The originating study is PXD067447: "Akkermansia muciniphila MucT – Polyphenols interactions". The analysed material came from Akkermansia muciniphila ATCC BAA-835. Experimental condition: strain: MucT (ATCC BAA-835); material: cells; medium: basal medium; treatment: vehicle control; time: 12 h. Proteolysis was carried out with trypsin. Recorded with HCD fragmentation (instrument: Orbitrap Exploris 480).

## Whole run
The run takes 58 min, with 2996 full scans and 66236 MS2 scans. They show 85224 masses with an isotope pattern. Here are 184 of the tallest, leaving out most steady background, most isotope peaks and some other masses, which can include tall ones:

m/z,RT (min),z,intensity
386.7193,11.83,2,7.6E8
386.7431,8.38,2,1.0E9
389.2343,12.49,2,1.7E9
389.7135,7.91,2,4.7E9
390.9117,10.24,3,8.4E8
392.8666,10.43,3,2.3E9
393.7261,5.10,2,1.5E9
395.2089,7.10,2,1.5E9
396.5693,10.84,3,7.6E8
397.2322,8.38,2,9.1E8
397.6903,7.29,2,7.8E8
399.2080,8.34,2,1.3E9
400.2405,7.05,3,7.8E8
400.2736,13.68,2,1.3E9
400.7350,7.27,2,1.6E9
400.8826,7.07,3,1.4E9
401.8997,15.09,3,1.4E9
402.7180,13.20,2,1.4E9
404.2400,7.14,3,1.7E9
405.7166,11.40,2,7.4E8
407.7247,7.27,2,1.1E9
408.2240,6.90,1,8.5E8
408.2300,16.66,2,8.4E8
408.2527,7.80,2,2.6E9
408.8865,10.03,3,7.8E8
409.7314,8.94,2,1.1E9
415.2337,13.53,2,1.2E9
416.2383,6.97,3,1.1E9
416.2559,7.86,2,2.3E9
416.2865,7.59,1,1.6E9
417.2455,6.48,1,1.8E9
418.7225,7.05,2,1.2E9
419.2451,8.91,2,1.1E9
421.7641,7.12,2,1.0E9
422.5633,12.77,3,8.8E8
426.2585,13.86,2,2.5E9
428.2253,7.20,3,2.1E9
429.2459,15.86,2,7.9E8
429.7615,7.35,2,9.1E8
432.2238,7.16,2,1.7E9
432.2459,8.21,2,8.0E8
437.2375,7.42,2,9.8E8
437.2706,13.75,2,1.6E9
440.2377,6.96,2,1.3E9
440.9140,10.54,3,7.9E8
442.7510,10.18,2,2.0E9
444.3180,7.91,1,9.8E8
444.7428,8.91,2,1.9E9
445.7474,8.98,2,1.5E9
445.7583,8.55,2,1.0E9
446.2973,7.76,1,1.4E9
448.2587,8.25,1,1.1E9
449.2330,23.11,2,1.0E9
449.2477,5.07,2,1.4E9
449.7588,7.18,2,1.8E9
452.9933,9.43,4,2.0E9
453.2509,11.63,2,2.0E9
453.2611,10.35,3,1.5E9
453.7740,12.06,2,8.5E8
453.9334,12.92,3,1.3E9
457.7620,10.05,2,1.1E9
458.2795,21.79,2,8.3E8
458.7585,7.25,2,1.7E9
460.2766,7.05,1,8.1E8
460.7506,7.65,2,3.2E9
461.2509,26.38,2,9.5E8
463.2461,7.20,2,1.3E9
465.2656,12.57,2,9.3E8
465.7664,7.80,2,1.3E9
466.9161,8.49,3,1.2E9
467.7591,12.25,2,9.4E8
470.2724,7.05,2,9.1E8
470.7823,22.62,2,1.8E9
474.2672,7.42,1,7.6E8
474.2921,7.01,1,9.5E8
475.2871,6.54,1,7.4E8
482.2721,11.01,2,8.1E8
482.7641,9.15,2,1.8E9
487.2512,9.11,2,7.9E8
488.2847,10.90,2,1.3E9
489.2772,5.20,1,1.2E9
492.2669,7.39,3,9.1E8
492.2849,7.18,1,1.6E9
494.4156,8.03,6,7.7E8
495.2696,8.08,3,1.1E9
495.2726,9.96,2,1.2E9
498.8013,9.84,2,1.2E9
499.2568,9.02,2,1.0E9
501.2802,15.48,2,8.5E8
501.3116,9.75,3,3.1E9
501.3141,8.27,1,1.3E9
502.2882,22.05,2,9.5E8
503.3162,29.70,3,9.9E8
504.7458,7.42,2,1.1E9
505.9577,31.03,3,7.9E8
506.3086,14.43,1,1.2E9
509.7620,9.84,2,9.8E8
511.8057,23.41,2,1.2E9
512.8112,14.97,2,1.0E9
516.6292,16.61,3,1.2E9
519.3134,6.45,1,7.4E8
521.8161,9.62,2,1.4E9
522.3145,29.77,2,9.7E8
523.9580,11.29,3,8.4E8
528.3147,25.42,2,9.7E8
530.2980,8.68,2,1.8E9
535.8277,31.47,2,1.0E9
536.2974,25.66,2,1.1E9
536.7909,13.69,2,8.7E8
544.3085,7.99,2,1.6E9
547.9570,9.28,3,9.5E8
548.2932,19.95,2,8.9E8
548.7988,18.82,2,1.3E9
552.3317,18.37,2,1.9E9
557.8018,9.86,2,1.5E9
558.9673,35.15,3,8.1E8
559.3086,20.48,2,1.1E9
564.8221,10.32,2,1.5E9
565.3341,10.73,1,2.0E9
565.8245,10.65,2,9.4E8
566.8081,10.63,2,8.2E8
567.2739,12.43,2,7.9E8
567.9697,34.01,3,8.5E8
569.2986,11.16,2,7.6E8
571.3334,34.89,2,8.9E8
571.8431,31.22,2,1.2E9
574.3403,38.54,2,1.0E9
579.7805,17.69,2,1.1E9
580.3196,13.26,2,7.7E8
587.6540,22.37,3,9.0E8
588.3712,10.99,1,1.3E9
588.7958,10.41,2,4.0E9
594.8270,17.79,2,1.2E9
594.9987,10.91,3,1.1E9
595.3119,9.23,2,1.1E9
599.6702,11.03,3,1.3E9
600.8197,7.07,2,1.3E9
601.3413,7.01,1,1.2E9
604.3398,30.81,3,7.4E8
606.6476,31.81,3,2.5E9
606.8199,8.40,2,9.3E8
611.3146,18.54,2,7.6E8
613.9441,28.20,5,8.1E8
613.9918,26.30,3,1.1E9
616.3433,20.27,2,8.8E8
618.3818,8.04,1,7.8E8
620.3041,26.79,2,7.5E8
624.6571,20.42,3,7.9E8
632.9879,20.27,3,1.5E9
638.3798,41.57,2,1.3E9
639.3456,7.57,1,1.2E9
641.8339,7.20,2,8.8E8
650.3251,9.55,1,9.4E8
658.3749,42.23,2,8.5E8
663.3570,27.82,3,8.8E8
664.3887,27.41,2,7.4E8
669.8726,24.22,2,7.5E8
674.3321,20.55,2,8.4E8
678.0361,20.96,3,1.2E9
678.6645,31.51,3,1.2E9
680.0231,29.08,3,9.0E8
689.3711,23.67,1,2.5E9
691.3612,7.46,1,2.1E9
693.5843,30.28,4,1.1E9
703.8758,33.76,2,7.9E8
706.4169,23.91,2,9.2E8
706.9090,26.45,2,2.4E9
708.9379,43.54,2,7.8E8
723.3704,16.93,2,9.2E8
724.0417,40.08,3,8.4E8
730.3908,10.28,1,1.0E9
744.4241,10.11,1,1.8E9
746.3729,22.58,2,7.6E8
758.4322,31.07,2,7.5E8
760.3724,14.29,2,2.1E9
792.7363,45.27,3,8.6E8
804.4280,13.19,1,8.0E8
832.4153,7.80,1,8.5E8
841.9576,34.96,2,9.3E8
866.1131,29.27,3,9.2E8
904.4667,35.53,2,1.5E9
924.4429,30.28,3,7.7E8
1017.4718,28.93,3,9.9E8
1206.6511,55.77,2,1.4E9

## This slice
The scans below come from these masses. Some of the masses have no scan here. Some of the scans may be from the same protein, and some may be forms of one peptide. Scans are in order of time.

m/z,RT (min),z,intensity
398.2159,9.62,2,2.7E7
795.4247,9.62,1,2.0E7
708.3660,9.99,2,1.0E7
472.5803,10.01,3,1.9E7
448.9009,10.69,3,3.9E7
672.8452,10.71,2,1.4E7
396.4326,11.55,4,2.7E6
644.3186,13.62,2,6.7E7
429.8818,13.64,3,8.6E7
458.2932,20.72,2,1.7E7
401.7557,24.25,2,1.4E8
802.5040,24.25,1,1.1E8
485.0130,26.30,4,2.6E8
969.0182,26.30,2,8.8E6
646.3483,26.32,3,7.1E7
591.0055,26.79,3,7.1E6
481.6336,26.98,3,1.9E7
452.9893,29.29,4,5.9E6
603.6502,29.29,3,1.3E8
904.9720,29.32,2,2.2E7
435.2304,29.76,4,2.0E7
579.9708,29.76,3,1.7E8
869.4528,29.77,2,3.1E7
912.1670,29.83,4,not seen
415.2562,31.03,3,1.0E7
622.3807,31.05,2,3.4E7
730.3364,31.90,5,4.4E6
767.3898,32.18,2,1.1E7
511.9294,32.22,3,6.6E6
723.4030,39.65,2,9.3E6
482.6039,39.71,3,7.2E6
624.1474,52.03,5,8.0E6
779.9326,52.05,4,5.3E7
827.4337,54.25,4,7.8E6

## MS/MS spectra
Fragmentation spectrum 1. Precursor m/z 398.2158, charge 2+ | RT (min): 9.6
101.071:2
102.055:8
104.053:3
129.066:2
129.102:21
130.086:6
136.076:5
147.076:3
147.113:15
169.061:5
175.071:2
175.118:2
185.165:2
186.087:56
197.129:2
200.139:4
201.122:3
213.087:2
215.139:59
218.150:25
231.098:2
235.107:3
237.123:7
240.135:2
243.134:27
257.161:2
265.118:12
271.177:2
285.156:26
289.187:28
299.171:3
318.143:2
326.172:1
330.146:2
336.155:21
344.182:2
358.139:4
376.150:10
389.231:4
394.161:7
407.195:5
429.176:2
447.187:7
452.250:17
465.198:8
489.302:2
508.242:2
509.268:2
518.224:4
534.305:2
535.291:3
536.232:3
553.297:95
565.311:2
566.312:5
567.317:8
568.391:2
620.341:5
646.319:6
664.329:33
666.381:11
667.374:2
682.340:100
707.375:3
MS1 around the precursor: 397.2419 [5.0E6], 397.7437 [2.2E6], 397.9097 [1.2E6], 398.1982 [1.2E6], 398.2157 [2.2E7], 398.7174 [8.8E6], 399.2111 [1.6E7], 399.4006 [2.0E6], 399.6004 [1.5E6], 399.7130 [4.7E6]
Match: IETYAAK - 0.99
From: 4Fe-4S ferredoxin iron-sulfur binding domain protein (Amuc_0984, B2UQS8)
Labelled peaks: 102.06 imm(E); 129.10 y1-H2O; 130.09 y1-NH3; 136.08 imm(Y); 147.11 y1; 200.14 y2-H2O; 201.12 y2-NH3; 213.09 internal ET-H2O; 215.14 a2; 218.15 y2; 231.10 internal ET; 235.11 internal YA; 237.12 internal TY-CO; 243.13 b2; 265.12 internal TY; 271.18 y3-H2O; 289.19 y3; 318.14 internal TYA-H2O; 326.17 b3-H2O; 336.16 internal TYA; 344.18 b3; 376.15 internal ETY-H2O; 394.16 internal ETY; 407.20 internal TYAA; 452.25 y4; 465.20 internal ETYA; 535.29 y5-H2O; 553.30 y5; 664.33 y6-H2O; 682.34 y6

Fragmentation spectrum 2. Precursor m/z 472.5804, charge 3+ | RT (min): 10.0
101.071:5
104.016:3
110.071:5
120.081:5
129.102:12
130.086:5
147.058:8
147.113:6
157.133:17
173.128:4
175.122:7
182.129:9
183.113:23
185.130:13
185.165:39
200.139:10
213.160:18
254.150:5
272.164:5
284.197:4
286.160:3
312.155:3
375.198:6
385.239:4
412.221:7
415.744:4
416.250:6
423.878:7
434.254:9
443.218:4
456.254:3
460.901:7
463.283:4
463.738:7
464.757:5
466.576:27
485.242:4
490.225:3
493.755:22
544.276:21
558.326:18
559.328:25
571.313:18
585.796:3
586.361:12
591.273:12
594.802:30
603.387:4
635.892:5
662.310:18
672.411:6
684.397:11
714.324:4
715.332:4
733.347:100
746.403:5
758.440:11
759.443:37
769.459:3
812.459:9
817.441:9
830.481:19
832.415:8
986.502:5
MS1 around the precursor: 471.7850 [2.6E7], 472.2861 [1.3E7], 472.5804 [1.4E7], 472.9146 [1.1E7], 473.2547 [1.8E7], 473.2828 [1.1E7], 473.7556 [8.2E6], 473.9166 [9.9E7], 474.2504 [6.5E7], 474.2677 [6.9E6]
Match: QVTTC(+71.04)QLHMRK - 0.90
From: 4Fe-4S ferredoxin iron-sulfur binding domain protein (Amuc_0984, B2UQS8)
Labelled peaks: 101.07 a1; 110.07 imm(H); 129.10 y1-H2O; 130.09 y1-NH3; 147.11 y1; 200.14 a2; 286.16 y4++; 312.16 b3-NH3; 412.22 b4-H2O; 434.25 y3; 466.58 precursor-H2O+++; 485.24 y7-NH3++; 493.76 y7++; 544.28 y8++; 571.31 y4; 585.80 y9-H2O++; 594.80 y9++; 684.40 y5; 714.32 b6-H2O; 812.46 y6; 986.50 y7

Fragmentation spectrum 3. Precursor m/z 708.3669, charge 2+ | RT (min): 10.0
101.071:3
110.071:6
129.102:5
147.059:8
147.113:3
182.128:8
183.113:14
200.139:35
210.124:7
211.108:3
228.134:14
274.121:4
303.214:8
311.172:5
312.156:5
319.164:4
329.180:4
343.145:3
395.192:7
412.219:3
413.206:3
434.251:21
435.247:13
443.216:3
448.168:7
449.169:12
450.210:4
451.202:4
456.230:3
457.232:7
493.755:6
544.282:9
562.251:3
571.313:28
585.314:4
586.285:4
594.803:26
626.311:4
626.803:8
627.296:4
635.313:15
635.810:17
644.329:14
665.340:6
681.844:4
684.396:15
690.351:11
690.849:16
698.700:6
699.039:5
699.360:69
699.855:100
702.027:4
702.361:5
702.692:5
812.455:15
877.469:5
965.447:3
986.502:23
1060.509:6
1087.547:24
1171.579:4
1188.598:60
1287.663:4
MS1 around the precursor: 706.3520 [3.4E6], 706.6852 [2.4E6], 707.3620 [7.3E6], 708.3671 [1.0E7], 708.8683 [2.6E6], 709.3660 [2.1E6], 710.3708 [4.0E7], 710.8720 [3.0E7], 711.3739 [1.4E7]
Same neutral mass as scan 2, in a different charge state and at about the same time. The peaks in common include that scan's y3, y4, y5, y6, y7, y7++, y8++ and y9++.
Match: QVTTC(+71.04)QLHMRK - 0.90
From: 4Fe-4S ferredoxin iron-sulfur binding domain protein (Amuc_0984, B2UQS8)
Labelled peaks: 101.07 a1; 110.07 imm(H); 129.10 y1-H2O; 147.11 y1; 200.14 a2; 210.12 b2-H2O; 211.11 b2-NH3; 228.13 b2; 303.21 y2; 311.17 b3-H2O; 312.16 b3-NH3; 329.18 b3; 412.22 b4-H2O; 413.21 b4-NH3; 434.25 y3; 493.76 y7++; 544.28 y8++; 571.31 y4; 586.29 y9-NH3++; 594.80 y9++; 626.31 b10-H2O++; 626.80 b10-NH3++; 635.31 b10++; 635.81 b10++ 13C; 644.33 y10++; 684.40 y5; 699.36 precursor-H2O++; 699.86 precursor-NH3++; 812.46 y6; 965.45 b8-NH3; 986.50 y7; 1087.55 y8; 1171.58 y9-NH3; 1188.60 y9; 1287.66 y10

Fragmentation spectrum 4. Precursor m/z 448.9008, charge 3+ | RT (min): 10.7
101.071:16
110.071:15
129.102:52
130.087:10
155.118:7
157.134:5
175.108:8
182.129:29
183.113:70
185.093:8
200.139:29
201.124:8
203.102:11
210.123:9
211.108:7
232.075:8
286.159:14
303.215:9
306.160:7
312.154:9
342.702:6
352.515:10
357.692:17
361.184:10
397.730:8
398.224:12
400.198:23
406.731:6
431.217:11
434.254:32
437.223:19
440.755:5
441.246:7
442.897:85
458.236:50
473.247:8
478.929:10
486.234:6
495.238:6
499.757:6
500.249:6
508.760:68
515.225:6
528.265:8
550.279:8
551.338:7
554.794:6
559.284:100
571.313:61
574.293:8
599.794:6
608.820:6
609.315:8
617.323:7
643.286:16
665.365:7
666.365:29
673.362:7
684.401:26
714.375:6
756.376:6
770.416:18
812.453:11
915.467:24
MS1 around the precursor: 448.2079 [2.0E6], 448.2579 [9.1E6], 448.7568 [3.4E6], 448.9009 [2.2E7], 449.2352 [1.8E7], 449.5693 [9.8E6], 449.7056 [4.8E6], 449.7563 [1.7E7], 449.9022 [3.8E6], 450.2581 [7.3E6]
Against scan 3, this peptide measures about 71.04 Da lighter. Recurring here: that scan's y2, y3, y4, y5 and y6. Moved by the same mass, divided by the ion's charge: that scan's b10++ to 599.79, y7 to 915.47, y7++ to 458.24, y8++ to 508.76, y9++ to 559.28.
Match: QVTTCQLHMRK - 0.99
From: 4Fe-4S ferredoxin iron-sulfur binding domain protein (Amuc_0984, B2UQS8)
Labelled peaks: 101.07 a1; 110.07 imm(H); 129.10 y1-H2O; 130.09 y1-NH3; 175.11 internal TT-CO; 183.11 internal VT-H2O; 185.09 internal TT-H2O; 200.14 a2; 201.12 internal VT; 203.10 internal TT; 210.12 b2-H2O; 211.11 b2-NH3; 232.08 internal CQ; 286.16 y4++; 303.22 y2; 312.15 b3-NH3; 342.70 y5++; 406.73 y6++; 434.25 y3; 442.90 precursor-H2O+++; 458.24 y7++; 499.76 y8-H2O++; 500.25 y8-NH3++; 508.76 y8++; 515.23 b5-H2O; 550.28 y9-H2O++; 559.28 y9++; 571.31 y4; 599.79 b10++; 608.82 y10++; 643.29 b6-H2O; 684.40 y5; 756.38 b7-H2O; 812.45 y6; 915.47 y7

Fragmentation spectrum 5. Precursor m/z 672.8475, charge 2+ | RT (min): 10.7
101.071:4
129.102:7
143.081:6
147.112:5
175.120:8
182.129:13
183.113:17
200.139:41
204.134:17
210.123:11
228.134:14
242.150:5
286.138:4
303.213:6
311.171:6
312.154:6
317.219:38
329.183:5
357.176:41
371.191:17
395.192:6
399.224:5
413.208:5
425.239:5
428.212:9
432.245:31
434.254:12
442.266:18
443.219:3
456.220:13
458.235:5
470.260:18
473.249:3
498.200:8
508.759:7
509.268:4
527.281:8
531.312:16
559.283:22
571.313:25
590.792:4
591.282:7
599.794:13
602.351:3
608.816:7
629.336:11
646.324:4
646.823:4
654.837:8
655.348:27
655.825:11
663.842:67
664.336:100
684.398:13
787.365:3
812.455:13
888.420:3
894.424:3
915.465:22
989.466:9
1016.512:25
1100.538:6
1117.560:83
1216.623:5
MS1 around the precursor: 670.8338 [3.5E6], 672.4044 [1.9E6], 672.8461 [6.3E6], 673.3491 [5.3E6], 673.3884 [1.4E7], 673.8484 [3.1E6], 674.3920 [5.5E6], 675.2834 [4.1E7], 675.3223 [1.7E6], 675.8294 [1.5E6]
Same neutral mass as scan 4, at another charge and at about the same time. Recurring here: scan 4's y4, y5, y6, y7, y7++, y8++, y9++ and y10++.
Match: QVTTCQLHMRK - 0.99
From: 4Fe-4S ferredoxin iron-sulfur binding domain protein (Amuc_0984, B2UQS8)
Labelled peaks: 101.07 a1; 129.10 y1-H2O; 147.11 y1; 200.14 a2; 210.12 b2-H2O; 228.13 b2; 242.15 internal QL; 303.21 y2; 311.17 b3-H2O; 312.15 b3-NH3; 329.18 b3; 434.25 y3; 456.22 b8++; 458.24 y7++; 508.76 y8++; 559.28 y9++; 571.31 y4; 590.79 b10-H2O++; 591.28 b10-NH3++; 599.79 b10++; 608.82 y10++; 663.84 precursor-H2O++; 664.34 precursor-NH3++; 684.40 y5; 812.46 y6; 915.47 y7; 1016.51 y8; 1100.54 y9-NH3; 1117.56 y9; 1216.62 y10

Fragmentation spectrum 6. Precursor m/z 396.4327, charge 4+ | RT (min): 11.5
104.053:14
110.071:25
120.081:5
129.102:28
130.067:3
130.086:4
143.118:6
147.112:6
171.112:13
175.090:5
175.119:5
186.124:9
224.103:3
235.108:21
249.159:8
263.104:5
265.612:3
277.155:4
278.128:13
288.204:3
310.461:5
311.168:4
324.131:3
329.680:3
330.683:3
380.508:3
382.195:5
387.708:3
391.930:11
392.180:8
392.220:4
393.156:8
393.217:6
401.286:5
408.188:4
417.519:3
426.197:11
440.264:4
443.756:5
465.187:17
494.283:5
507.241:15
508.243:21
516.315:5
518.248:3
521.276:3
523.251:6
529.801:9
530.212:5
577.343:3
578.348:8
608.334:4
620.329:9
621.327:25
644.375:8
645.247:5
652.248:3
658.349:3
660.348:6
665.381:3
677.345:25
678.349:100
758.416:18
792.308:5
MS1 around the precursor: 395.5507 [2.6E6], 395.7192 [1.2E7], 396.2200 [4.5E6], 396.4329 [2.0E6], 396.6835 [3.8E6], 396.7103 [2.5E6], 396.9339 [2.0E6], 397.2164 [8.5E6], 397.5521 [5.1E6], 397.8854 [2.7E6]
Match: EGKEPIHFDHDCR - 0.99
From: 4Fe-4S ferredoxin iron-sulfur binding domain protein (Amuc_0984, B2UQS8)
Labelled peaks: 110.07 imm(H); 120.08 imm(F); 175.12 y1; 265.61 y4++; 278.13 y2; 310.46 y7+++; 380.51 y9+++; 391.93 precursor-H2O++++; 392.18 precursor-NH3++++; 393.16 y3; 426.20 b4-H2O; 465.19 y7++; 518.25 b9-H2O++; 523.25 b5-H2O; 530.21 y4; 645.25 y5; 792.31 y6
Likely interfering peptide: MATKNGADIIR (3+), giving 288.20 y2; 401.29 y3; 516.32 y4; 644.38 y6; 758.42 y7

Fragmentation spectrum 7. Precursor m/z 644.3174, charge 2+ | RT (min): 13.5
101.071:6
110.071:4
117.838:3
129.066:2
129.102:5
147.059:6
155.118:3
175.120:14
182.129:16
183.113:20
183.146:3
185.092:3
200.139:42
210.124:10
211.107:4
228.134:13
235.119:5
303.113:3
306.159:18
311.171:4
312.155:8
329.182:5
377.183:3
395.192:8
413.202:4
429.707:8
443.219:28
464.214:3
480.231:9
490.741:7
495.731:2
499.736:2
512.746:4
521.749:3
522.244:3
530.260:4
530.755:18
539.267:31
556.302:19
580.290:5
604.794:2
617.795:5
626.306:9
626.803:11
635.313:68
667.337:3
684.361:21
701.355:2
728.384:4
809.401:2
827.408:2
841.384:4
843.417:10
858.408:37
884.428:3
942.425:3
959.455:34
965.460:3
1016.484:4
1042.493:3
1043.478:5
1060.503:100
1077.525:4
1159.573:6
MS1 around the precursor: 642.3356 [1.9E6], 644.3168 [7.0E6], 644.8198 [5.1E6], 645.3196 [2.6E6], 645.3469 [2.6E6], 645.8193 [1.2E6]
Against scan 3, the neutral mass is about 128.10 Da lighter. The peaks in common include scan 3's b2 and b3. Moved by the same mass: scan 3's y2 to 175.12 (y1 here), y3 to 306.16 (y2 here), y4 to 443.22 (y3 here), y5 to 556.30 (y4 here), y6 to 684.36 (y5 here).
Match: QVTTC(+71.04)QLHMR - 0.90
From: 4Fe-4S ferredoxin iron-sulfur binding domain protein (Amuc_0984, B2UQS8)
Labelled peaks: 101.07 a1; 110.07 imm(H); 175.12 y1; 200.14 a2; 210.12 b2-H2O; 211.11 b2-NH3; 228.13 b2; 303.11 internal C(+71.04)Q; 306.16 y2; 311.17 b3-H2O; 312.16 b3-NH3; 329.18 b3; 413.20 b4-NH3; 429.71 y6++; 443.22 y3; 480.23 y7++; 521.75 y8-H2O++; 522.24 y8-NH3++; 530.76 y8++; 556.30 y4; 580.29 y9++; 635.31 precursor-H2O++; 667.34 y5-NH3; 684.36 y5; 827.41 b7-H2O; 841.38 y6-NH3; 858.41 y6; 942.43 y7-NH3; 959.46 y7; 965.46 b8-NH3; 1042.49 y8-H2O; 1043.48 y8-NH3; 1060.50 y8; 1159.57 y9

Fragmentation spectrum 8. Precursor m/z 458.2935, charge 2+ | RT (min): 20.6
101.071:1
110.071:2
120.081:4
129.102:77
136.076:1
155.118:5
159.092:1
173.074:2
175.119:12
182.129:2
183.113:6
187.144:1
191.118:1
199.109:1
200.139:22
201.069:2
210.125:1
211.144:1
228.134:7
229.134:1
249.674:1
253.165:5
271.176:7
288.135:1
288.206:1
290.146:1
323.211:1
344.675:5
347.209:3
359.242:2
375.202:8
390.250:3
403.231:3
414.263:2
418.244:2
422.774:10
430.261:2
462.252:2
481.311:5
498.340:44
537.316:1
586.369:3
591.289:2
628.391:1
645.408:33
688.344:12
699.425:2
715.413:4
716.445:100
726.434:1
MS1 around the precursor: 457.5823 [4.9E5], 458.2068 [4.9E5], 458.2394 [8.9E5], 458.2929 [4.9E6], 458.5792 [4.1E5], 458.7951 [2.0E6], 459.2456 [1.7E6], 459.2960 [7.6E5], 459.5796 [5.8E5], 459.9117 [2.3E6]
Match: AKAFPILR - 0.99
From: 4Fe-4S ferredoxin iron-sulfur binding domain protein (Amuc_0984, B2UQS8)
Labelled peaks: 120.08 imm(F); 175.12 y1; 182.13 b2-H2O; 183.11 b2-NH3; 200.14 b2; 211.14 internal PI; 249.67 y4++; 253.17 b3-H2O; 271.18 b3; 288.21 y2; 323.21 y5++; 347.21 internal KAF; 390.25 a4; 414.26 y7-NH3++; 418.24 b4; 422.77 y7++; 481.31 y4-NH3; 498.34 y4; 645.41 y5; 699.43 y6-NH3; 716.45 y6

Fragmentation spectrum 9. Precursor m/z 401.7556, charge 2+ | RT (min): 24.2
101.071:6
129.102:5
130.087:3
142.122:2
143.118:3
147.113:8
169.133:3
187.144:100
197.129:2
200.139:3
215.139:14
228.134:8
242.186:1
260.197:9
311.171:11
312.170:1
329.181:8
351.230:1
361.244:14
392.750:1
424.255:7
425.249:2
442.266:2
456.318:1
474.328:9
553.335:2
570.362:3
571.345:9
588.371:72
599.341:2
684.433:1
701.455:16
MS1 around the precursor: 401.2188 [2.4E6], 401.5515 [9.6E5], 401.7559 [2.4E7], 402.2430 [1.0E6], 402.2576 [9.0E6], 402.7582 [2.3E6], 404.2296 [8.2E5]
Match: TLNLTLK - 0.99
From: 4Fe-4S ferredoxin iron-sulfur binding domain protein (Amuc_0984, B2UQS8)
Labelled peaks: 129.10 y1-H2O; 130.09 y1-NH3; 147.11 y1; 187.14 a2; 197.13 b2-H2O; 200.14 internal LN-CO; 215.14 b2; 228.13 internal LN; 242.19 y2-H2O; 260.20 y2; 311.17 b3-H2O; 329.18 b3; 351.23 y6++; 361.24 y3; 392.75 precursor-H2O++; 424.26 b4-H2O; 442.27 b4; 456.32 y4-H2O; 474.33 y4; 570.36 y5-H2O; 571.35 y5-NH3; 588.37 y5; 684.43 y6-NH3; 701.46 y6

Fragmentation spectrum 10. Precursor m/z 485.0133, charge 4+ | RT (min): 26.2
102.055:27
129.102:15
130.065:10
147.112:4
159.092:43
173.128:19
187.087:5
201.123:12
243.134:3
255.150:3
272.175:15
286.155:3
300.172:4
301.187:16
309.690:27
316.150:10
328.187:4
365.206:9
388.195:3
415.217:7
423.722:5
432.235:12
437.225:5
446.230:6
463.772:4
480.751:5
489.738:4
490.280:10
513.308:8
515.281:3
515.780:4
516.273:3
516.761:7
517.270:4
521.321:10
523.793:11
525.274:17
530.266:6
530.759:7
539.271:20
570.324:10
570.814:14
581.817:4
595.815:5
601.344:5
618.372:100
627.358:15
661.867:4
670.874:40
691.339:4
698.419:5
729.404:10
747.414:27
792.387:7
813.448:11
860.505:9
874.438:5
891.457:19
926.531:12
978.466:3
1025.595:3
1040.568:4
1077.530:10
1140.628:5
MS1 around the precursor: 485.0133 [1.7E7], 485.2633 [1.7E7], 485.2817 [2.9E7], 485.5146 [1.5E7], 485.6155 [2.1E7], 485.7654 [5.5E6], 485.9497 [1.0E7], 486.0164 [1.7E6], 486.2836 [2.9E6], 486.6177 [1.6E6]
Match: KFKDGDTVWIEPFRAK - 0.99
From: 4Fe-4S ferredoxin iron-sulfur binding domain protein (Amuc_0984, B2UQS8)
Labelled peaks: 102.06 imm(E); 129.10 y1-H2O; 147.11 y1; 159.09 imm(W); 201.12 y2-NH3; 243.13 internal IE; 272.18 internal WI-CO; 286.16 internal VW; 300.17 internal WI; 309.69 y5++; 316.15 internal DTV; 365.21 y6-H2O++; 437.23 b8-H2O++; 446.23 b8++; 480.75 precursor-NH3++++; 515.28 y8-NH3++; 515.78 y8-NH3++ 13C; 521.32 y4; 523.79 y8++; 530.27 b9-H2O++; 530.76 b9-NH3++; 539.27 b9++; 595.82 b10++; 601.34 y5-NH3; 618.37 y5; 691.34 b6; 729.40 y6-H2O; 747.41 y6; 792.39 b7; 860.51 y7; 874.44 b8-NH3; 891.46 b8; 1077.53 b9
Likely interfering peptide: ISLDVLDKPATPGK (3+), giving 301.19 y3; 570.32 y6; 698.42 y7; 813.45 y8; 926.53 y9; 1025.60 y10; 1140.63 y11

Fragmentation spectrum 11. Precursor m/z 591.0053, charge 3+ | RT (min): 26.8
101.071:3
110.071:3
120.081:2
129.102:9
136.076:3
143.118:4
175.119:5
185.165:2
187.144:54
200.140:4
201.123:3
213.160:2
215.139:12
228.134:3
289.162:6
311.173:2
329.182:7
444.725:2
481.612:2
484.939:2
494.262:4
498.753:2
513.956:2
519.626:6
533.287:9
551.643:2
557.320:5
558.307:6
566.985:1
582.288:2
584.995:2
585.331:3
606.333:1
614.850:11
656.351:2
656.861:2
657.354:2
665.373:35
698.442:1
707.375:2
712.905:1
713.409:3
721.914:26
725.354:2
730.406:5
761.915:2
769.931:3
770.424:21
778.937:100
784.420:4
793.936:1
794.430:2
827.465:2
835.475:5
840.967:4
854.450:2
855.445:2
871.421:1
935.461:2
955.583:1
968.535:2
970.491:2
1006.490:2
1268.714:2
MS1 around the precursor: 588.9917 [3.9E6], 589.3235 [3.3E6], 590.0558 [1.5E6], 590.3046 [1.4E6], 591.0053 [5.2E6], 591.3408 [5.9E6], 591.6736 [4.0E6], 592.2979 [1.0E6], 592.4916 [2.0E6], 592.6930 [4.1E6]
Compared with scan 9, the neutral mass is about 968.50 Da heavier. Shared peaks include that scan's b2 and b3. Shifted by that mass, divided by the ion's charge: scan 9's y6++ to 835.48 (y13++ here).
Match: TLNLTLKVWRQENR - 0.99
From: 4Fe-4S ferredoxin iron-sulfur binding domain protein (Amuc_0984, B2UQS8)
Labelled peaks: 101.07 imm(Q); 175.12 y1; 187.14 a2; 200.14 internal LN-CO; 215.14 b2; 228.13 internal LN; 289.16 y2; 311.17 b3-H2O; 329.18 b3; 444.73 y6++; 481.61 y11+++; 494.26 y7++; 519.63 y12+++; 557.32 y13+++; 558.31 y8++; 585.00 precursor-H2O+++; 585.33 precursor-NH3+++; 606.33 y9-NH3++; 614.85 y9++; 656.86 y10-NH3++; 665.37 y10++; 712.91 y11-H2O++; 721.91 y11++; 769.93 y12-H2O++; 770.42 y12-NH3++; 778.94 y12++; 835.48 y13++; 871.42 y6-NH3; 970.49 y7-NH3

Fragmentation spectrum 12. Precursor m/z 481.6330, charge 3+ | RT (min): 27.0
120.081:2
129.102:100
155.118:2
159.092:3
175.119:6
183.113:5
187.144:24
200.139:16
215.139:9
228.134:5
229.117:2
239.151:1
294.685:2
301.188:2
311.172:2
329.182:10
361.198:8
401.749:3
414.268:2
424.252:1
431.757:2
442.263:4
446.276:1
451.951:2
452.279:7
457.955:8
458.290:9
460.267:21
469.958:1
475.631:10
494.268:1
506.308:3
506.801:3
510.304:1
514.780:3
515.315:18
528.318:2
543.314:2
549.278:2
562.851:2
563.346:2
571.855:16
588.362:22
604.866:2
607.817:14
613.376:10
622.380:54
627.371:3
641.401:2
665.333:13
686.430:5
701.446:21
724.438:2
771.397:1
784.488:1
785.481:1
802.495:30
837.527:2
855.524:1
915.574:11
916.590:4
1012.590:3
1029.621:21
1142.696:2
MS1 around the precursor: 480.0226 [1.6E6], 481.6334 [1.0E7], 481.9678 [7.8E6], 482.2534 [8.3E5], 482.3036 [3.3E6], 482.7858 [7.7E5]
Match: AKTLNLTLKVWR - 0.99
From: 4Fe-4S ferredoxin iron-sulfur binding domain protein (Amuc_0984, B2UQS8)
Labelled peaks: 159.09 imm(W); 175.12 y1; 183.11 b2-NH3; 187.14 internal TL-CO; 200.14 b2; 215.14 internal TL; 228.13 internal LN; 294.69 y4++; 301.19 b3; 311.17 internal TLN-H2O; 329.18 internal TLN; 361.20 y2; 401.75 y6++; 414.27 b4; 442.26 internal TLNL; 457.96 y11+++; 458.29 y7++; 460.27 y3; 475.63 precursor-H2O+++; 506.31 y8-H2O++; 506.80 y8-NH3++; 510.30 b5-H2O; 515.32 y8++; 528.32 b5; 562.85 y9-H2O++; 563.35 y9-NH3++; 571.86 y9++; 588.36 y4; 613.38 y10-H2O++; 622.38 y10++; 641.40 b6; 686.43 y11++; 701.45 y5; 724.44 b7-H2O; 784.49 y6-H2O; 802.50 y6; 837.53 b8-H2O; 855.52 b8; 915.57 y7; 1012.59 y8-NH3; 1029.62 y8; 1142.70 y9

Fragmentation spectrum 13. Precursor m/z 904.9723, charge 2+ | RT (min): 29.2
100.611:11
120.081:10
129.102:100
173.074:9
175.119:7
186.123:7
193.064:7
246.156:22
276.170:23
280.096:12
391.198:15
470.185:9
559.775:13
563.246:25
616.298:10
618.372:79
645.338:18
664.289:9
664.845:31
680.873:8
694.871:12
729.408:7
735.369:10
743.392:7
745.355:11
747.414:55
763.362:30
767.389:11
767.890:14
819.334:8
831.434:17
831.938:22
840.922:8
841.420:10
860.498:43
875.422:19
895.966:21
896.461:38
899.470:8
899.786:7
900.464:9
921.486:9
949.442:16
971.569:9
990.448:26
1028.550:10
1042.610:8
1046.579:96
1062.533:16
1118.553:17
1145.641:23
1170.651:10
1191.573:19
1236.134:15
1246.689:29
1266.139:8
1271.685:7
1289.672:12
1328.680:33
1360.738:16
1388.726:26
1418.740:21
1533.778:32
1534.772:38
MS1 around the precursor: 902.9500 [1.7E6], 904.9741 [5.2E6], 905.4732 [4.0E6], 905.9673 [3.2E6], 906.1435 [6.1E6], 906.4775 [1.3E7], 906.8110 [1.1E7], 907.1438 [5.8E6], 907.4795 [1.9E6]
Against scan 10, this peptide measures about 128.09 Da lighter. Shared peaks include that scan's y5, y6 and y7. Shifted by that mass: scan 10's b6 to 563.25 (b5 here), b7 to 664.29 (b6 here), b8 to 763.36 (b7 here), b9 to 949.44 (b8 here).
Match: FKDGDTVWIEPFRAK - 0.99
From: 4Fe-4S ferredoxin iron-sulfur binding domain protein (Amuc_0984, B2UQS8)
Labelled peaks: 120.08 imm(F); 129.10 y1-H2O; 276.17 b2; 391.20 b3; 563.25 b5; 618.37 y5; 664.29 b6; 729.41 y6-H2O; 735.37 a7; 745.36 b7-H2O; 747.41 y6; 763.36 b7; 767.39 y13++; 767.89 y13++ 13C; 831.43 y14++; 831.94 y14++ 13C; 860.50 y7; 895.97 precursor-H2O++; 896.46 precursor-NH3++; 949.44 b8; 1046.58 y8; 1062.53 b9; 1145.64 y9; 1191.57 b10; 1246.69 y10; 1418.74 y12; 1533.78 y13; 1534.77 y13 13C

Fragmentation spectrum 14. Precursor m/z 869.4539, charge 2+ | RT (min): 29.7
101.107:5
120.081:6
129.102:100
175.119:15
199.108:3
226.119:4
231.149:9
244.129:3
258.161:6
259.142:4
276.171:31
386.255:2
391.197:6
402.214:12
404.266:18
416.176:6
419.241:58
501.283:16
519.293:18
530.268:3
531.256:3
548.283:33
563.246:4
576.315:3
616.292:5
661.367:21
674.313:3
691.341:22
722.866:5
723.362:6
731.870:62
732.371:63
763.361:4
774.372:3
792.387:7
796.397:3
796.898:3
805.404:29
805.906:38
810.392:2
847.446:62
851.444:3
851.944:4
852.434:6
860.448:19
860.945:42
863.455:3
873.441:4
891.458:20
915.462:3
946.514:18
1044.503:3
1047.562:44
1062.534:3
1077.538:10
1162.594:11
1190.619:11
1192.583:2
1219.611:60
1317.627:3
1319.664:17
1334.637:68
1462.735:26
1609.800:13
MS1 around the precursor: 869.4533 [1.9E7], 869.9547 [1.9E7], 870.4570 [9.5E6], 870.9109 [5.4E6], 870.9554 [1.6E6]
Against scan 10, the neutral mass is about 199.13 Da lighter. Shared peaks include scan 10's b6, b7, b8 and b9. Moved by the same mass: that scan's y5 to 419.24 (y3 here), y6 to 548.28 (y4 here), y7 to 661.37 (y5 here).
Match: KFKDGDTVWIEPFR - 0.99
From: 4Fe-4S ferredoxin iron-sulfur binding domain protein (Amuc_0984, B2UQS8)
Labelled peaks: 101.11 a1; 120.08 imm(F); 175.12 y1; 244.13 internal KD; 258.16 b2-H2O; 259.14 b2-NH3; 276.17 b2; 386.26 b3-H2O; 391.20 internal FKD; 402.21 y3-NH3; 404.27 b3; 416.18 internal KDGD; 419.24 y3; 501.28 b4-H2O; 519.29 b4; 530.27 y4-H2O; 531.26 y4-NH3; 548.28 y4; 576.32 b5; 661.37 y5; 674.31 b6-NH3; 691.34 b6; 722.87 y12-H2O++; 723.36 y12-NH3++; 731.87 y12++; 732.37 y12++ 13C; 774.37 b7-H2O; 792.39 b7; 796.40 y13-H2O++; 796.90 y13-NH3++; 805.40 y13++; 805.91 y13++ 13C; 847.45 y6; 860.45 precursor-H2O++; 860.95 precursor-NH3++; 873.44 b8-H2O; 891.46 b8; 946.51 y7; 1047.56 y8; 1077.54 b9; 1162.59 y9; 1190.62 b10; 1219.61 y10; 1319.66 b11; 1334.64 y11; 1462.74 y12; 1609.80 y13

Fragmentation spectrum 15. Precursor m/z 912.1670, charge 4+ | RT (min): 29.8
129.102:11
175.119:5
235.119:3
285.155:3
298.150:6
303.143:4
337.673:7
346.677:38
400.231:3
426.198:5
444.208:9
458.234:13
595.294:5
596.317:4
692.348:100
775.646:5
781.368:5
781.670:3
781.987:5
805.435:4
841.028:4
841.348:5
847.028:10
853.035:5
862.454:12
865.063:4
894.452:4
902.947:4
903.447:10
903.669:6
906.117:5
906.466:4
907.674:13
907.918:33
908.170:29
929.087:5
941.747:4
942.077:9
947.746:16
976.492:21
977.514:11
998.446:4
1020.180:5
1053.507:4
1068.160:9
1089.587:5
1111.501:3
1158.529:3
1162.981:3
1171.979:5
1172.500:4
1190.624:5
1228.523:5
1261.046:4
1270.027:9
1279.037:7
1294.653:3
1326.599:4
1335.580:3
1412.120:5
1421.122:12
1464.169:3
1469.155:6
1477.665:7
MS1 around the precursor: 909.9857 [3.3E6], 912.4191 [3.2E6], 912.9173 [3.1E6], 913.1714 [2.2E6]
Match: EGKEPIHFDHDCREGICGM(+15.99)CS(-18.01)LTINGIPHGPER - 0.15; or EGKEPIHFDHDCRE(-18.01)GICGM(+15.99)CSLTINGIPHGPER - 0.10; or EGKEPIHFDHD(-18.01)CREGICGM(+15.99)CSLTINGIPHGPER - 0.10
From: 4Fe-4S ferredoxin iron-sulfur binding domain protein (Amuc_0984, B2UQS8), if the peptide is right
Labelled peaks, assuming the first: 175.12 y1; 235.12 internal PH; 285.16 internal ING; 298.15 y5++; 337.67 y6-H2O++; 346.68 y6++; 426.20 b4-H2O; 444.21 b4; 458.23 y4; 595.29 y5; 692.35 y6; 805.44 y7; 853.04 b23+++; 862.45 y8; 865.06 y24+++; 907.67 precursor-H2O++++; 907.92 precursor-NH3++++; 908.17 precursor-NH3++++ 13C; 947.75 b26+++; 976.49 y9; 1053.51 b9; 1068.16 y29+++; 1089.59 y10; 1162.98 b21-H2O++; 1171.98 b21++; 1190.62 y11; 1228.52 b22++; 1270.03 b23-H2O++; 1279.04 b23++; 1326.60 b24-H2O++; 1335.58 b24++; 1412.12 b26-H2O++; 1421.12 b26++; 1469.16 b27-NH3++; 1477.67 b27++

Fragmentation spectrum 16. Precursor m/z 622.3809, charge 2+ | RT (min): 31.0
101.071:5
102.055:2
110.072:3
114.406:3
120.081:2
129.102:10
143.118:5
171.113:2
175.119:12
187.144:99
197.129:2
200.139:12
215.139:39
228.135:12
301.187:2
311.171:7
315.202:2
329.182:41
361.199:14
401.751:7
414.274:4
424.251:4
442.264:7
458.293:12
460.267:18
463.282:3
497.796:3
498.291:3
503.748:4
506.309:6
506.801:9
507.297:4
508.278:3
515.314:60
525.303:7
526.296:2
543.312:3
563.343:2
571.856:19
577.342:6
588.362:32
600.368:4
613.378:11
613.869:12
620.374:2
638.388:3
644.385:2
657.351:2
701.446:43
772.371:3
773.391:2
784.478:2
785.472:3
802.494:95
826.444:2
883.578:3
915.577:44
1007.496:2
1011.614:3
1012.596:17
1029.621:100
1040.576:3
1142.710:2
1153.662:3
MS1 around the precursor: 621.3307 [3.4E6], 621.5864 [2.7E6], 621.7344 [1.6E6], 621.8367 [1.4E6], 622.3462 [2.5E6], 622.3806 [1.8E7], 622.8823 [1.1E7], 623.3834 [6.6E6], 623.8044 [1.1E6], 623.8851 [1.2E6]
Compared with scan 12, the neutral mass is about 199.13 Da lighter. Shared peaks include scan 12's y6, y6++, y7, y7++, y8, y8++, y9 and y9++. Shifted by that mass: scan 12's b4 to 215.14 (b2 here), b5 to 329.18 (b3 here), b6 to 442.26 (b4 here).
Match: TLNLTLKVWR - 0.99
From: 4Fe-4S ferredoxin iron-sulfur binding domain protein (Amuc_0984, B2UQS8)
Labelled peaks: 175.12 y1; 187.14 a2; 197.13 b2-H2O; 200.14 internal LN-CO; 215.14 b2; 228.14 internal LN; 301.19 a3; 311.17 b3-H2O; 329.18 b3; 361.20 y2; 401.75 y6++; 414.27 a4; 424.25 b4-H2O; 442.26 b4; 458.29 y7++; 460.27 y3; 506.31 y8-H2O++; 506.80 y8-NH3++; 515.31 y8++; 525.30 b5-H2O; 543.31 b5; 563.34 y9-NH3++; 571.86 y9++; 588.36 y4; 613.38 precursor-H2O++; 613.87 precursor-NH3++; 638.39 b6-H2O; 701.45 y5; 785.47 y6-NH3; 802.49 y6; 915.58 y7; 1011.61 y8-H2O; 1012.60 y8-NH3; 1029.62 y8; 1142.71 y9

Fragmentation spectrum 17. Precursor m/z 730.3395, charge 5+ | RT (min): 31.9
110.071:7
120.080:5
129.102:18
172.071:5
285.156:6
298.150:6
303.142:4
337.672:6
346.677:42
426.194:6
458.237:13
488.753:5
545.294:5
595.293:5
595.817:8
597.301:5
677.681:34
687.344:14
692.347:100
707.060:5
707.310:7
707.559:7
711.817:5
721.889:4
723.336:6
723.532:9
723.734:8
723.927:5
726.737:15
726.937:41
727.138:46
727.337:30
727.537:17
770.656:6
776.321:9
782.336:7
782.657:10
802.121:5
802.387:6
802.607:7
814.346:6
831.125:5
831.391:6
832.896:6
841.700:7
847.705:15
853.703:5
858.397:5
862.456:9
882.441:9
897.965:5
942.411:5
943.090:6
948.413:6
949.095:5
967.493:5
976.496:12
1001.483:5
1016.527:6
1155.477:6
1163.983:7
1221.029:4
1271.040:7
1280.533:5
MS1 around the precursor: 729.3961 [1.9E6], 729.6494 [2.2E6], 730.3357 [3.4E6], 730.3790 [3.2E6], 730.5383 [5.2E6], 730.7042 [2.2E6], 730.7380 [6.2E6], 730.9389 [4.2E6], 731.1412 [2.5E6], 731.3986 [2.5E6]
Match: EGKEPIHFDHDCREGICGMCSLTINGIPHGPER - 0.90
From: 4Fe-4S ferredoxin iron-sulfur binding domain protein (Amuc_0984, B2UQS8)
Labelled peaks: 110.07 imm(H); 120.08 imm(F); 172.07 internal NG; 285.16 internal ING; 298.15 y5++; 337.67 y6-H2O++; 346.68 y6++; 426.19 b4-H2O; 458.24 y4; 488.75 y9++; 545.29 y10++; 595.29 y5; 595.82 y11++; 692.35 y6; 726.74 precursor-H2O^5; 726.94 precursor-NH3^5; 727.14 precursor-NH3^5 13C; 727.34 precursor-NH3^5 13C2; 727.54 precursor-NH3^5 13C3; 832.90 y16-NH3++; 853.70 b23+++; 862.46 y8; 948.41 b26+++; 976.50 y9; 1163.98 b21-H2O++; 1271.04 b23-H2O++

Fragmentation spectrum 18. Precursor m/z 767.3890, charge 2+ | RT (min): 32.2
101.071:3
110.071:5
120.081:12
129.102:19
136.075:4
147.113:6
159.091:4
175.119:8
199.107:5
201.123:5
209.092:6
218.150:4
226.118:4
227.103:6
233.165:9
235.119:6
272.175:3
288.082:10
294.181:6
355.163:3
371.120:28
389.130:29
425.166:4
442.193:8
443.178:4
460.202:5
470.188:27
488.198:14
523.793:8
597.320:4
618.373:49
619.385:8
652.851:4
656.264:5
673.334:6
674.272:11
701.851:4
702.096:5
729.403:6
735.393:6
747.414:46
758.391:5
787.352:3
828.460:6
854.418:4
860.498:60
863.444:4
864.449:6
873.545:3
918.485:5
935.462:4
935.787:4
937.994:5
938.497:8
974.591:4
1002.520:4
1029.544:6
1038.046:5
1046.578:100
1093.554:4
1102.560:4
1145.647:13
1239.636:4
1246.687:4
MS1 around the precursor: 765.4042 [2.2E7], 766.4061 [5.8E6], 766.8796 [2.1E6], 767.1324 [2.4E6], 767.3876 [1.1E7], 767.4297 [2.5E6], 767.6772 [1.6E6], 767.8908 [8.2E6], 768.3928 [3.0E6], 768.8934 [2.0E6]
Relative to scan 13, this peptide measures about 275.17 Da lighter. The peaks in common include scan 13's y5, y6, y7, y8, y9 and y10. Moved by the same mass: scan 13's b5 to 288.08 (b3 here), b6 to 389.13 (b4 here), b7 to 488.20 (b5 here), b8 to 674.27 (b6 here).
Match: DGDTVWIEPFRAK - 0.99
From: 4Fe-4S ferredoxin iron-sulfur binding domain protein (Amuc_0984, B2UQS8)
Labelled peaks: 120.08 imm(F); 129.10 y1-H2O; 147.11 y1; 159.09 imm(W); 199.11 internal EP-CO; 201.12 y2-NH3; 209.09 internal EP-H2O; 218.15 y2; 227.10 internal EP; 288.08 b3; 371.12 b4-H2O; 389.13 b4; 460.20 a5; 470.19 b5-H2O; 488.20 b5; 523.79 y8++; 618.37 y5; 656.26 b6-H2O; 674.27 b6; 729.40 y6-H2O; 747.41 y6; 860.50 y7; 1029.54 y8-NH3; 1046.58 y8; 1145.65 y9; 1246.69 y10

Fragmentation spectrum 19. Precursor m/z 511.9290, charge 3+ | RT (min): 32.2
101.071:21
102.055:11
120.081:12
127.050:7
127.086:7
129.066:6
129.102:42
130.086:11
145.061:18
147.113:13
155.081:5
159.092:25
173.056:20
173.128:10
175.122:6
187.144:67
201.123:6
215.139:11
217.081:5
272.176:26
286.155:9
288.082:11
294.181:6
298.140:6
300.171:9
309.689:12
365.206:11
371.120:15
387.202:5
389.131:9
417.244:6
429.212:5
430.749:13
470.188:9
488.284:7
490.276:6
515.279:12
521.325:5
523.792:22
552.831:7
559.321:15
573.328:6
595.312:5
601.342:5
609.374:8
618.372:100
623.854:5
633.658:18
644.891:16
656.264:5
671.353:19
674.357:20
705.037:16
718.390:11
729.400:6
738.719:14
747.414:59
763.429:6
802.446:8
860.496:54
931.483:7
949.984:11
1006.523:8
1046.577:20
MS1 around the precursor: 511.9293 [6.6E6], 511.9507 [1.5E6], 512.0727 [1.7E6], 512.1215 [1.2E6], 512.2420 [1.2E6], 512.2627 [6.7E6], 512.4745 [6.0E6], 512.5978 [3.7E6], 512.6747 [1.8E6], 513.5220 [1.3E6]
The same neutral mass as scan 18, at another charge and at about the same time. The peaks in common include scan 18's b3, b4, y1, y5, y6, y7, y8 and y8++.
Match: DGDTVWIEPFRAK - 0.99
From: 4Fe-4S ferredoxin iron-sulfur binding domain protein (Amuc_0984, B2UQS8)
Labelled peaks: 102.06 imm(E); 120.08 imm(F); 129.10 y1-H2O; 130.09 y1-NH3; 145.06 a2; 147.11 y1; 159.09 imm(W); 173.06 b2; 201.12 y2-NH3; 217.08 internal DT; 272.18 internal WI-CO; 286.16 internal VW; 288.08 b3; 300.17 internal WI; 309.69 y5++; 365.21 y6-H2O++; 371.12 b4-H2O; 387.20 internal TVW; 389.13 b4; 429.21 internal WIE; 430.75 y7++; 470.19 b5-H2O; 515.28 y8-NH3++; 523.79 y8++; 573.33 y9++; 601.34 y5-NH3; 618.37 y5; 623.85 y10++; 656.26 b6-H2O; 729.40 y6-H2O; 747.41 y6; 860.50 y7; 1046.58 y8
Likely interfering peptide: TIGATTLDEYRKYIEKDAALER (5+), giving 215.14 b2; 417.24 y3; 488.28 y4; 559.32 y5; 802.45 y7; 931.48 y8

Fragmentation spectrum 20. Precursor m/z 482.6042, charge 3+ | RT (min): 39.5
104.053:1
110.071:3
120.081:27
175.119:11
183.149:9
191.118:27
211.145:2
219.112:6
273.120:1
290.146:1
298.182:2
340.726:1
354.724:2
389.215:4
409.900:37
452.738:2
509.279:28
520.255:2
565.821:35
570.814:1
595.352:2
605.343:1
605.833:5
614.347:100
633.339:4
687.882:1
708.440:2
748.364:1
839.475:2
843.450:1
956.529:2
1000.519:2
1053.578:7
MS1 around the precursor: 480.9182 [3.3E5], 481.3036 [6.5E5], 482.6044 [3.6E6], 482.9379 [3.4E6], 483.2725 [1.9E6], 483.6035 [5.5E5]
Match: AFPILRDLMVDR - 0.99
From: 4Fe-4S ferredoxin iron-sulfur binding domain protein (Amuc_0984, B2UQS8)
Labelled peaks: 104.05 imm(M); 120.08 imm(F); 175.12 y1; 183.15 internal PI-CO; 191.12 a2; 211.15 internal PI; 219.11 b2; 273.12 y2-NH3; 290.15 y2; 389.22 y3; 409.90 y10+++; 452.74 y7++; 509.28 y8++; 520.26 y4; 565.82 y9++; 595.35 internal PILRD; 605.34 y10-H2O++; 605.83 y10-NH3++; 614.35 y10++; 633.34 y5; 687.88 y11++; 708.44 internal PILRDL; 748.36 y6; 1000.52 y8-NH3

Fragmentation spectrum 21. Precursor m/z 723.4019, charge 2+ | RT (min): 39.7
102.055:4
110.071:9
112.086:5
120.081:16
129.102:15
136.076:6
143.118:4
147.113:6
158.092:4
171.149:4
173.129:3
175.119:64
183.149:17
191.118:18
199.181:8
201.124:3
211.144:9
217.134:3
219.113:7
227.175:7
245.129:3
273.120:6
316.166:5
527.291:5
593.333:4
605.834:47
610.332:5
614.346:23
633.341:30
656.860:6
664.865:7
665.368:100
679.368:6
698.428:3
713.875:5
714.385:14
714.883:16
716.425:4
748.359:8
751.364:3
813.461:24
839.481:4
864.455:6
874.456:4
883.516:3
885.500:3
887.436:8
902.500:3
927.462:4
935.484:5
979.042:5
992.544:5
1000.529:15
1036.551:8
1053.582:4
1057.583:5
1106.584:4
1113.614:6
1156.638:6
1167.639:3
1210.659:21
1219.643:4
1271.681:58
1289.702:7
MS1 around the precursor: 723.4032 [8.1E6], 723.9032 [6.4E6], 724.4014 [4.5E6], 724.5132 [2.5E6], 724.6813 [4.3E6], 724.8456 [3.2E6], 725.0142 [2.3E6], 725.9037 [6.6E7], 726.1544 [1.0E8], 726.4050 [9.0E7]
Same neutral mass as scan 20, at another charge and at about the same time. Shared peaks include scan 20's b2, y1, y5, y6 and y10++.
Match: AFPILRDLMVDR - 0.99
From: 4Fe-4S ferredoxin iron-sulfur binding domain protein (Amuc_0984, B2UQS8)
Labelled peaks: 112.09 imm(R-NH3); 120.08 imm(F); 158.09 y1-NH3; 175.12 y1; 183.15 internal PI-CO; 191.12 a2; 199.18 internal IL-CO; 211.14 internal PI; 217.13 internal FP-CO; 219.11 b2; 227.18 internal IL; 245.13 internal FP; 273.12 y2-NH3; 316.17 b3; 605.83 y10-NH3++; 614.35 y10++; 633.34 y5; 679.37 y11-NH3++; 698.43 b6; 714.39 precursor-H2O++; 714.88 precursor-NH3++; 748.36 y6; 813.46 b7; 887.44 y7-NH3; 1000.53 y8-NH3; 1057.58 b9; 1113.61 y9-NH3; 1210.66 y10-NH3; 1271.68 b11

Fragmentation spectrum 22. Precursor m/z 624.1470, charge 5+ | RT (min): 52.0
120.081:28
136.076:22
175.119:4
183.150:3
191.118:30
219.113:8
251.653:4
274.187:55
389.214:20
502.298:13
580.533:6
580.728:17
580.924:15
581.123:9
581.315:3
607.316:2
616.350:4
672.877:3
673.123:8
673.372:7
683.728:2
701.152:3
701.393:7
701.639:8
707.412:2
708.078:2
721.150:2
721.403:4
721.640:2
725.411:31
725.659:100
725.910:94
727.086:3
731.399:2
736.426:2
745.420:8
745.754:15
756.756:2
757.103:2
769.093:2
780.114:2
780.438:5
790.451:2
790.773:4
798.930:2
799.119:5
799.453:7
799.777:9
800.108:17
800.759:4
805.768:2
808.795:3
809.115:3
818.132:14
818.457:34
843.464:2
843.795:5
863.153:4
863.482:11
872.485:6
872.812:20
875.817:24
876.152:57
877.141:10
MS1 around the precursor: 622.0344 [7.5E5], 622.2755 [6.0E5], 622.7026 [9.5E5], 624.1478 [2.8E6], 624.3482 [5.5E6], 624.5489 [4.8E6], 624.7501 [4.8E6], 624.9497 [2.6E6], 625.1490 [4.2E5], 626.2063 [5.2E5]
Match: AFPILRDLMVDRSALDRIIAAGGYIDVR - 0.90
From: 4Fe-4S ferredoxin iron-sulfur binding domain protein (Amuc_0984, B2UQS8)
Labelled peaks: 120.08 imm(F); 136.08 imm(Y); 175.12 y1; 191.12 a2; 219.11 b2; 251.65 y4++; 274.19 y2; 389.21 y3; 502.30 y4; 780.11 b21+++; 799.12 b22+++; 799.45 b22+++ 13C; 872.49 b24+++

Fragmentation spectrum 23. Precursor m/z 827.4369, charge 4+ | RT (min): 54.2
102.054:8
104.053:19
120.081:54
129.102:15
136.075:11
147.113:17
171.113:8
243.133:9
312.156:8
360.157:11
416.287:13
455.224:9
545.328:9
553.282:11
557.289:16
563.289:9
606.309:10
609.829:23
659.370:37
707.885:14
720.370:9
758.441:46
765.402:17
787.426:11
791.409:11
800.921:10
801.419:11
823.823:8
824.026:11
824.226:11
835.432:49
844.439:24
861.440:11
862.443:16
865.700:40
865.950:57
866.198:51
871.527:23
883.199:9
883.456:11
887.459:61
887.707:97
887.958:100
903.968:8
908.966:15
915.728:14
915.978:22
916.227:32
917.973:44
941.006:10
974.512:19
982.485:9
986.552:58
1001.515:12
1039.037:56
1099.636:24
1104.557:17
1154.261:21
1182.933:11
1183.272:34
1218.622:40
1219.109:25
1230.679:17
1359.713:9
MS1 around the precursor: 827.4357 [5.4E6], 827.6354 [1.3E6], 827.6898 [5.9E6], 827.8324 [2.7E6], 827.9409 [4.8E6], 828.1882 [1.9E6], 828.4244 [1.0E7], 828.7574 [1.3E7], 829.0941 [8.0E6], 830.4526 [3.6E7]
Match: GRIETYAAKDIPVDASFLEMLDIVNEGLVK - 0.99
From: 4Fe-4S ferredoxin iron-sulfur binding domain protein (Amuc_0984, B2UQS8)
Labelled peaks: 102.05 imm(E); 104.05 imm(M); 120.08 imm(F); 129.10 y1-H2O; 136.08 imm(Y); 147.11 y1; 171.11 internal GL; 243.13 internal IE; 312.16 internal PVD; 360.16 internal MLD; 416.29 y4; 545.33 y5; 553.28 b10++; 563.29 b16+++; 609.83 b11++; 659.37 y6; 707.89 b13++; 720.37 b6; 758.44 y7; 765.40 b14++; 791.41 b7; 800.92 b15++; 801.42 b15++ 13C; 835.43 b16-H2O++; 844.44 b16++; 862.44 b8; 871.53 y8; 883.46 b24+++; 908.97 b17-H2O++; 917.97 b17++; 974.51 b18++; 986.55 y9; 1039.04 b19++; 1099.64 y10; 1104.56 b20++; 1218.62 b22++; 1230.68 y11; 1359.71 y12

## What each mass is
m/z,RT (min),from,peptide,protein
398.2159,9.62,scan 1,IETYAAK,4Fe-4S ferredoxin iron-sulfur binding domain protein (B2UQS8)
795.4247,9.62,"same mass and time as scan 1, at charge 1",IETYAAK,4Fe-4S ferredoxin iron-sulfur binding domain protein (B2UQS8)
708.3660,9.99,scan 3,QVTTC(+71.04)QLHMRK,4Fe-4S ferredoxin iron-sulfur binding domain protein (B2UQS8)
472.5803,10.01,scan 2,QVTTC(+71.04)QLHMRK,4Fe-4S ferredoxin iron-sulfur binding domain protein (B2UQS8)
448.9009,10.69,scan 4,QVTTCQLHMRK,4Fe-4S ferredoxin iron-sulfur binding domain protein (B2UQS8)
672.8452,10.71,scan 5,QVTTCQLHMRK,4Fe-4S ferredoxin iron-sulfur binding domain protein (B2UQS8)
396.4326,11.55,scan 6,EGKEPIHFDHDCR,4Fe-4S ferredoxin iron-sulfur binding domain protein (B2UQS8)
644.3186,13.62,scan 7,QVTTC(+71.04)QLHMR,4Fe-4S ferredoxin iron-sulfur binding domain protein (B2UQS8)
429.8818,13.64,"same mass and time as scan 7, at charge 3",QVTTC(+71.04)QLHMR,4Fe-4S ferredoxin iron-sulfur binding domain protein (B2UQS8)
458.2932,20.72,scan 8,AKAFPILR,4Fe-4S ferredoxin iron-sulfur binding domain protein (B2UQS8)
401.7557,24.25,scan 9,TLNLTLK,4Fe-4S ferredoxin iron-sulfur binding domain protein (B2UQS8)
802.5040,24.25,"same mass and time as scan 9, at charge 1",TLNLTLK,4Fe-4S ferredoxin iron-sulfur binding domain protein (B2UQS8)
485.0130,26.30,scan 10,KFKDGDTVWIEPFRAK,4Fe-4S ferredoxin iron-sulfur binding domain protein (B2UQS8)
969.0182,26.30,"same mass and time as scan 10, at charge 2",KFKDGDTVWIEPFRAK,4Fe-4S ferredoxin iron-sulfur binding domain protein (B2UQS8)
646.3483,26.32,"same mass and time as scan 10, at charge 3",KFKDGDTVWIEPFRAK,4Fe-4S ferredoxin iron-sulfur binding domain protein (B2UQS8)
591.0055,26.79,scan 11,TLNLTLKVWRQENR,4Fe-4S ferredoxin iron-sulfur binding domain protein (B2UQS8)
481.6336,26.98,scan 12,AKTLNLTLKVWR,4Fe-4S ferredoxin iron-sulfur binding domain protein (B2UQS8)
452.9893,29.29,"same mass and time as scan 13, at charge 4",FKDGDTVWIEPFRAK,4Fe-4S ferredoxin iron-sulfur binding domain protein (B2UQS8)
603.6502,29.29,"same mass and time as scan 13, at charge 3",FKDGDTVWIEPFRAK,4Fe-4S ferredoxin iron-sulfur binding domain protein (B2UQS8)
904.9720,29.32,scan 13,FKDGDTVWIEPFRAK,4Fe-4S ferredoxin iron-sulfur binding domain protein (B2UQS8)
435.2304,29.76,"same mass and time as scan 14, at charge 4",KFKDGDTVWIEPFR,4Fe-4S ferredoxin iron-sulfur binding domain protein (B2UQS8)
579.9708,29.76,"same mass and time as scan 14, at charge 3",KFKDGDTVWIEPFR,4Fe-4S ferredoxin iron-sulfur binding domain protein (B2UQS8)
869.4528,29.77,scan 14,KFKDGDTVWIEPFR,4Fe-4S ferredoxin iron-sulfur binding domain protein (B2UQS8)
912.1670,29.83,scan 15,EGKEPIHFDHDCREGICGM(+15.99)CS(-18.01)LTINGIPHGPER (only a guess),"4Fe-4S ferredoxin iron-sulfur binding domain protein (B2UQS8), if the peptide is right"
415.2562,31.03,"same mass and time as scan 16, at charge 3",TLNLTLKVWR,4Fe-4S ferredoxin iron-sulfur binding domain protein (B2UQS8)
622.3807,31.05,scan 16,TLNLTLKVWR,4Fe-4S ferredoxin iron-sulfur binding domain protein (B2UQS8)
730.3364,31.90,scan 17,EGKEPIHFDHDCREGICGMCSLTINGIPHGPER,4Fe-4S ferredoxin iron-sulfur binding domain protein (B2UQS8)
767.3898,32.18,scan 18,DGDTVWIEPFRAK,4Fe-4S ferredoxin iron-sulfur binding domain protein (B2UQS8)
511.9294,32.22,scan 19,DGDTVWIEPFRAK,4Fe-4S ferredoxin iron-sulfur binding domain protein (B2UQS8)
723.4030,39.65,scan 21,AFPILRDLMVDR,4Fe-4S ferredoxin iron-sulfur binding domain protein (B2UQS8)
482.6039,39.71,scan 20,AFPILRDLMVDR,4Fe-4S ferredoxin iron-sulfur binding domain protein (B2UQS8)
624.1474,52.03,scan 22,AFPILRDLMVDRSALDRIIAAGGYIDVR,4Fe-4S ferredoxin iron-sulfur binding domain protein (B2UQS8)
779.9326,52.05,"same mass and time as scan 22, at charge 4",AFPILRDLMVDRSALDRIIAAGGYIDVR,4Fe-4S ferredoxin iron-sulfur binding domain protein (B2UQS8)
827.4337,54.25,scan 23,GRIETYAAKDIPVDASFLEMLDIVNEGLVK,4Fe-4S ferredoxin iron-sulfur binding domain protein (B2UQS8)

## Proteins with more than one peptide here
- Scans 1, 2, 3, 4, 5, 6, 7, 8, 9, 10, 11, 12, 13, 14, 16, 17, 18, 19, 20, 21, 22 and 23: 17 peptides of 4Fe-4S ferredoxin iron-sulfur binding domain protein (Amuc_0984, B2UQS8). These scans cover residues 2-17 and 21-137 of its 255 residues. Scan 15 may belong here too.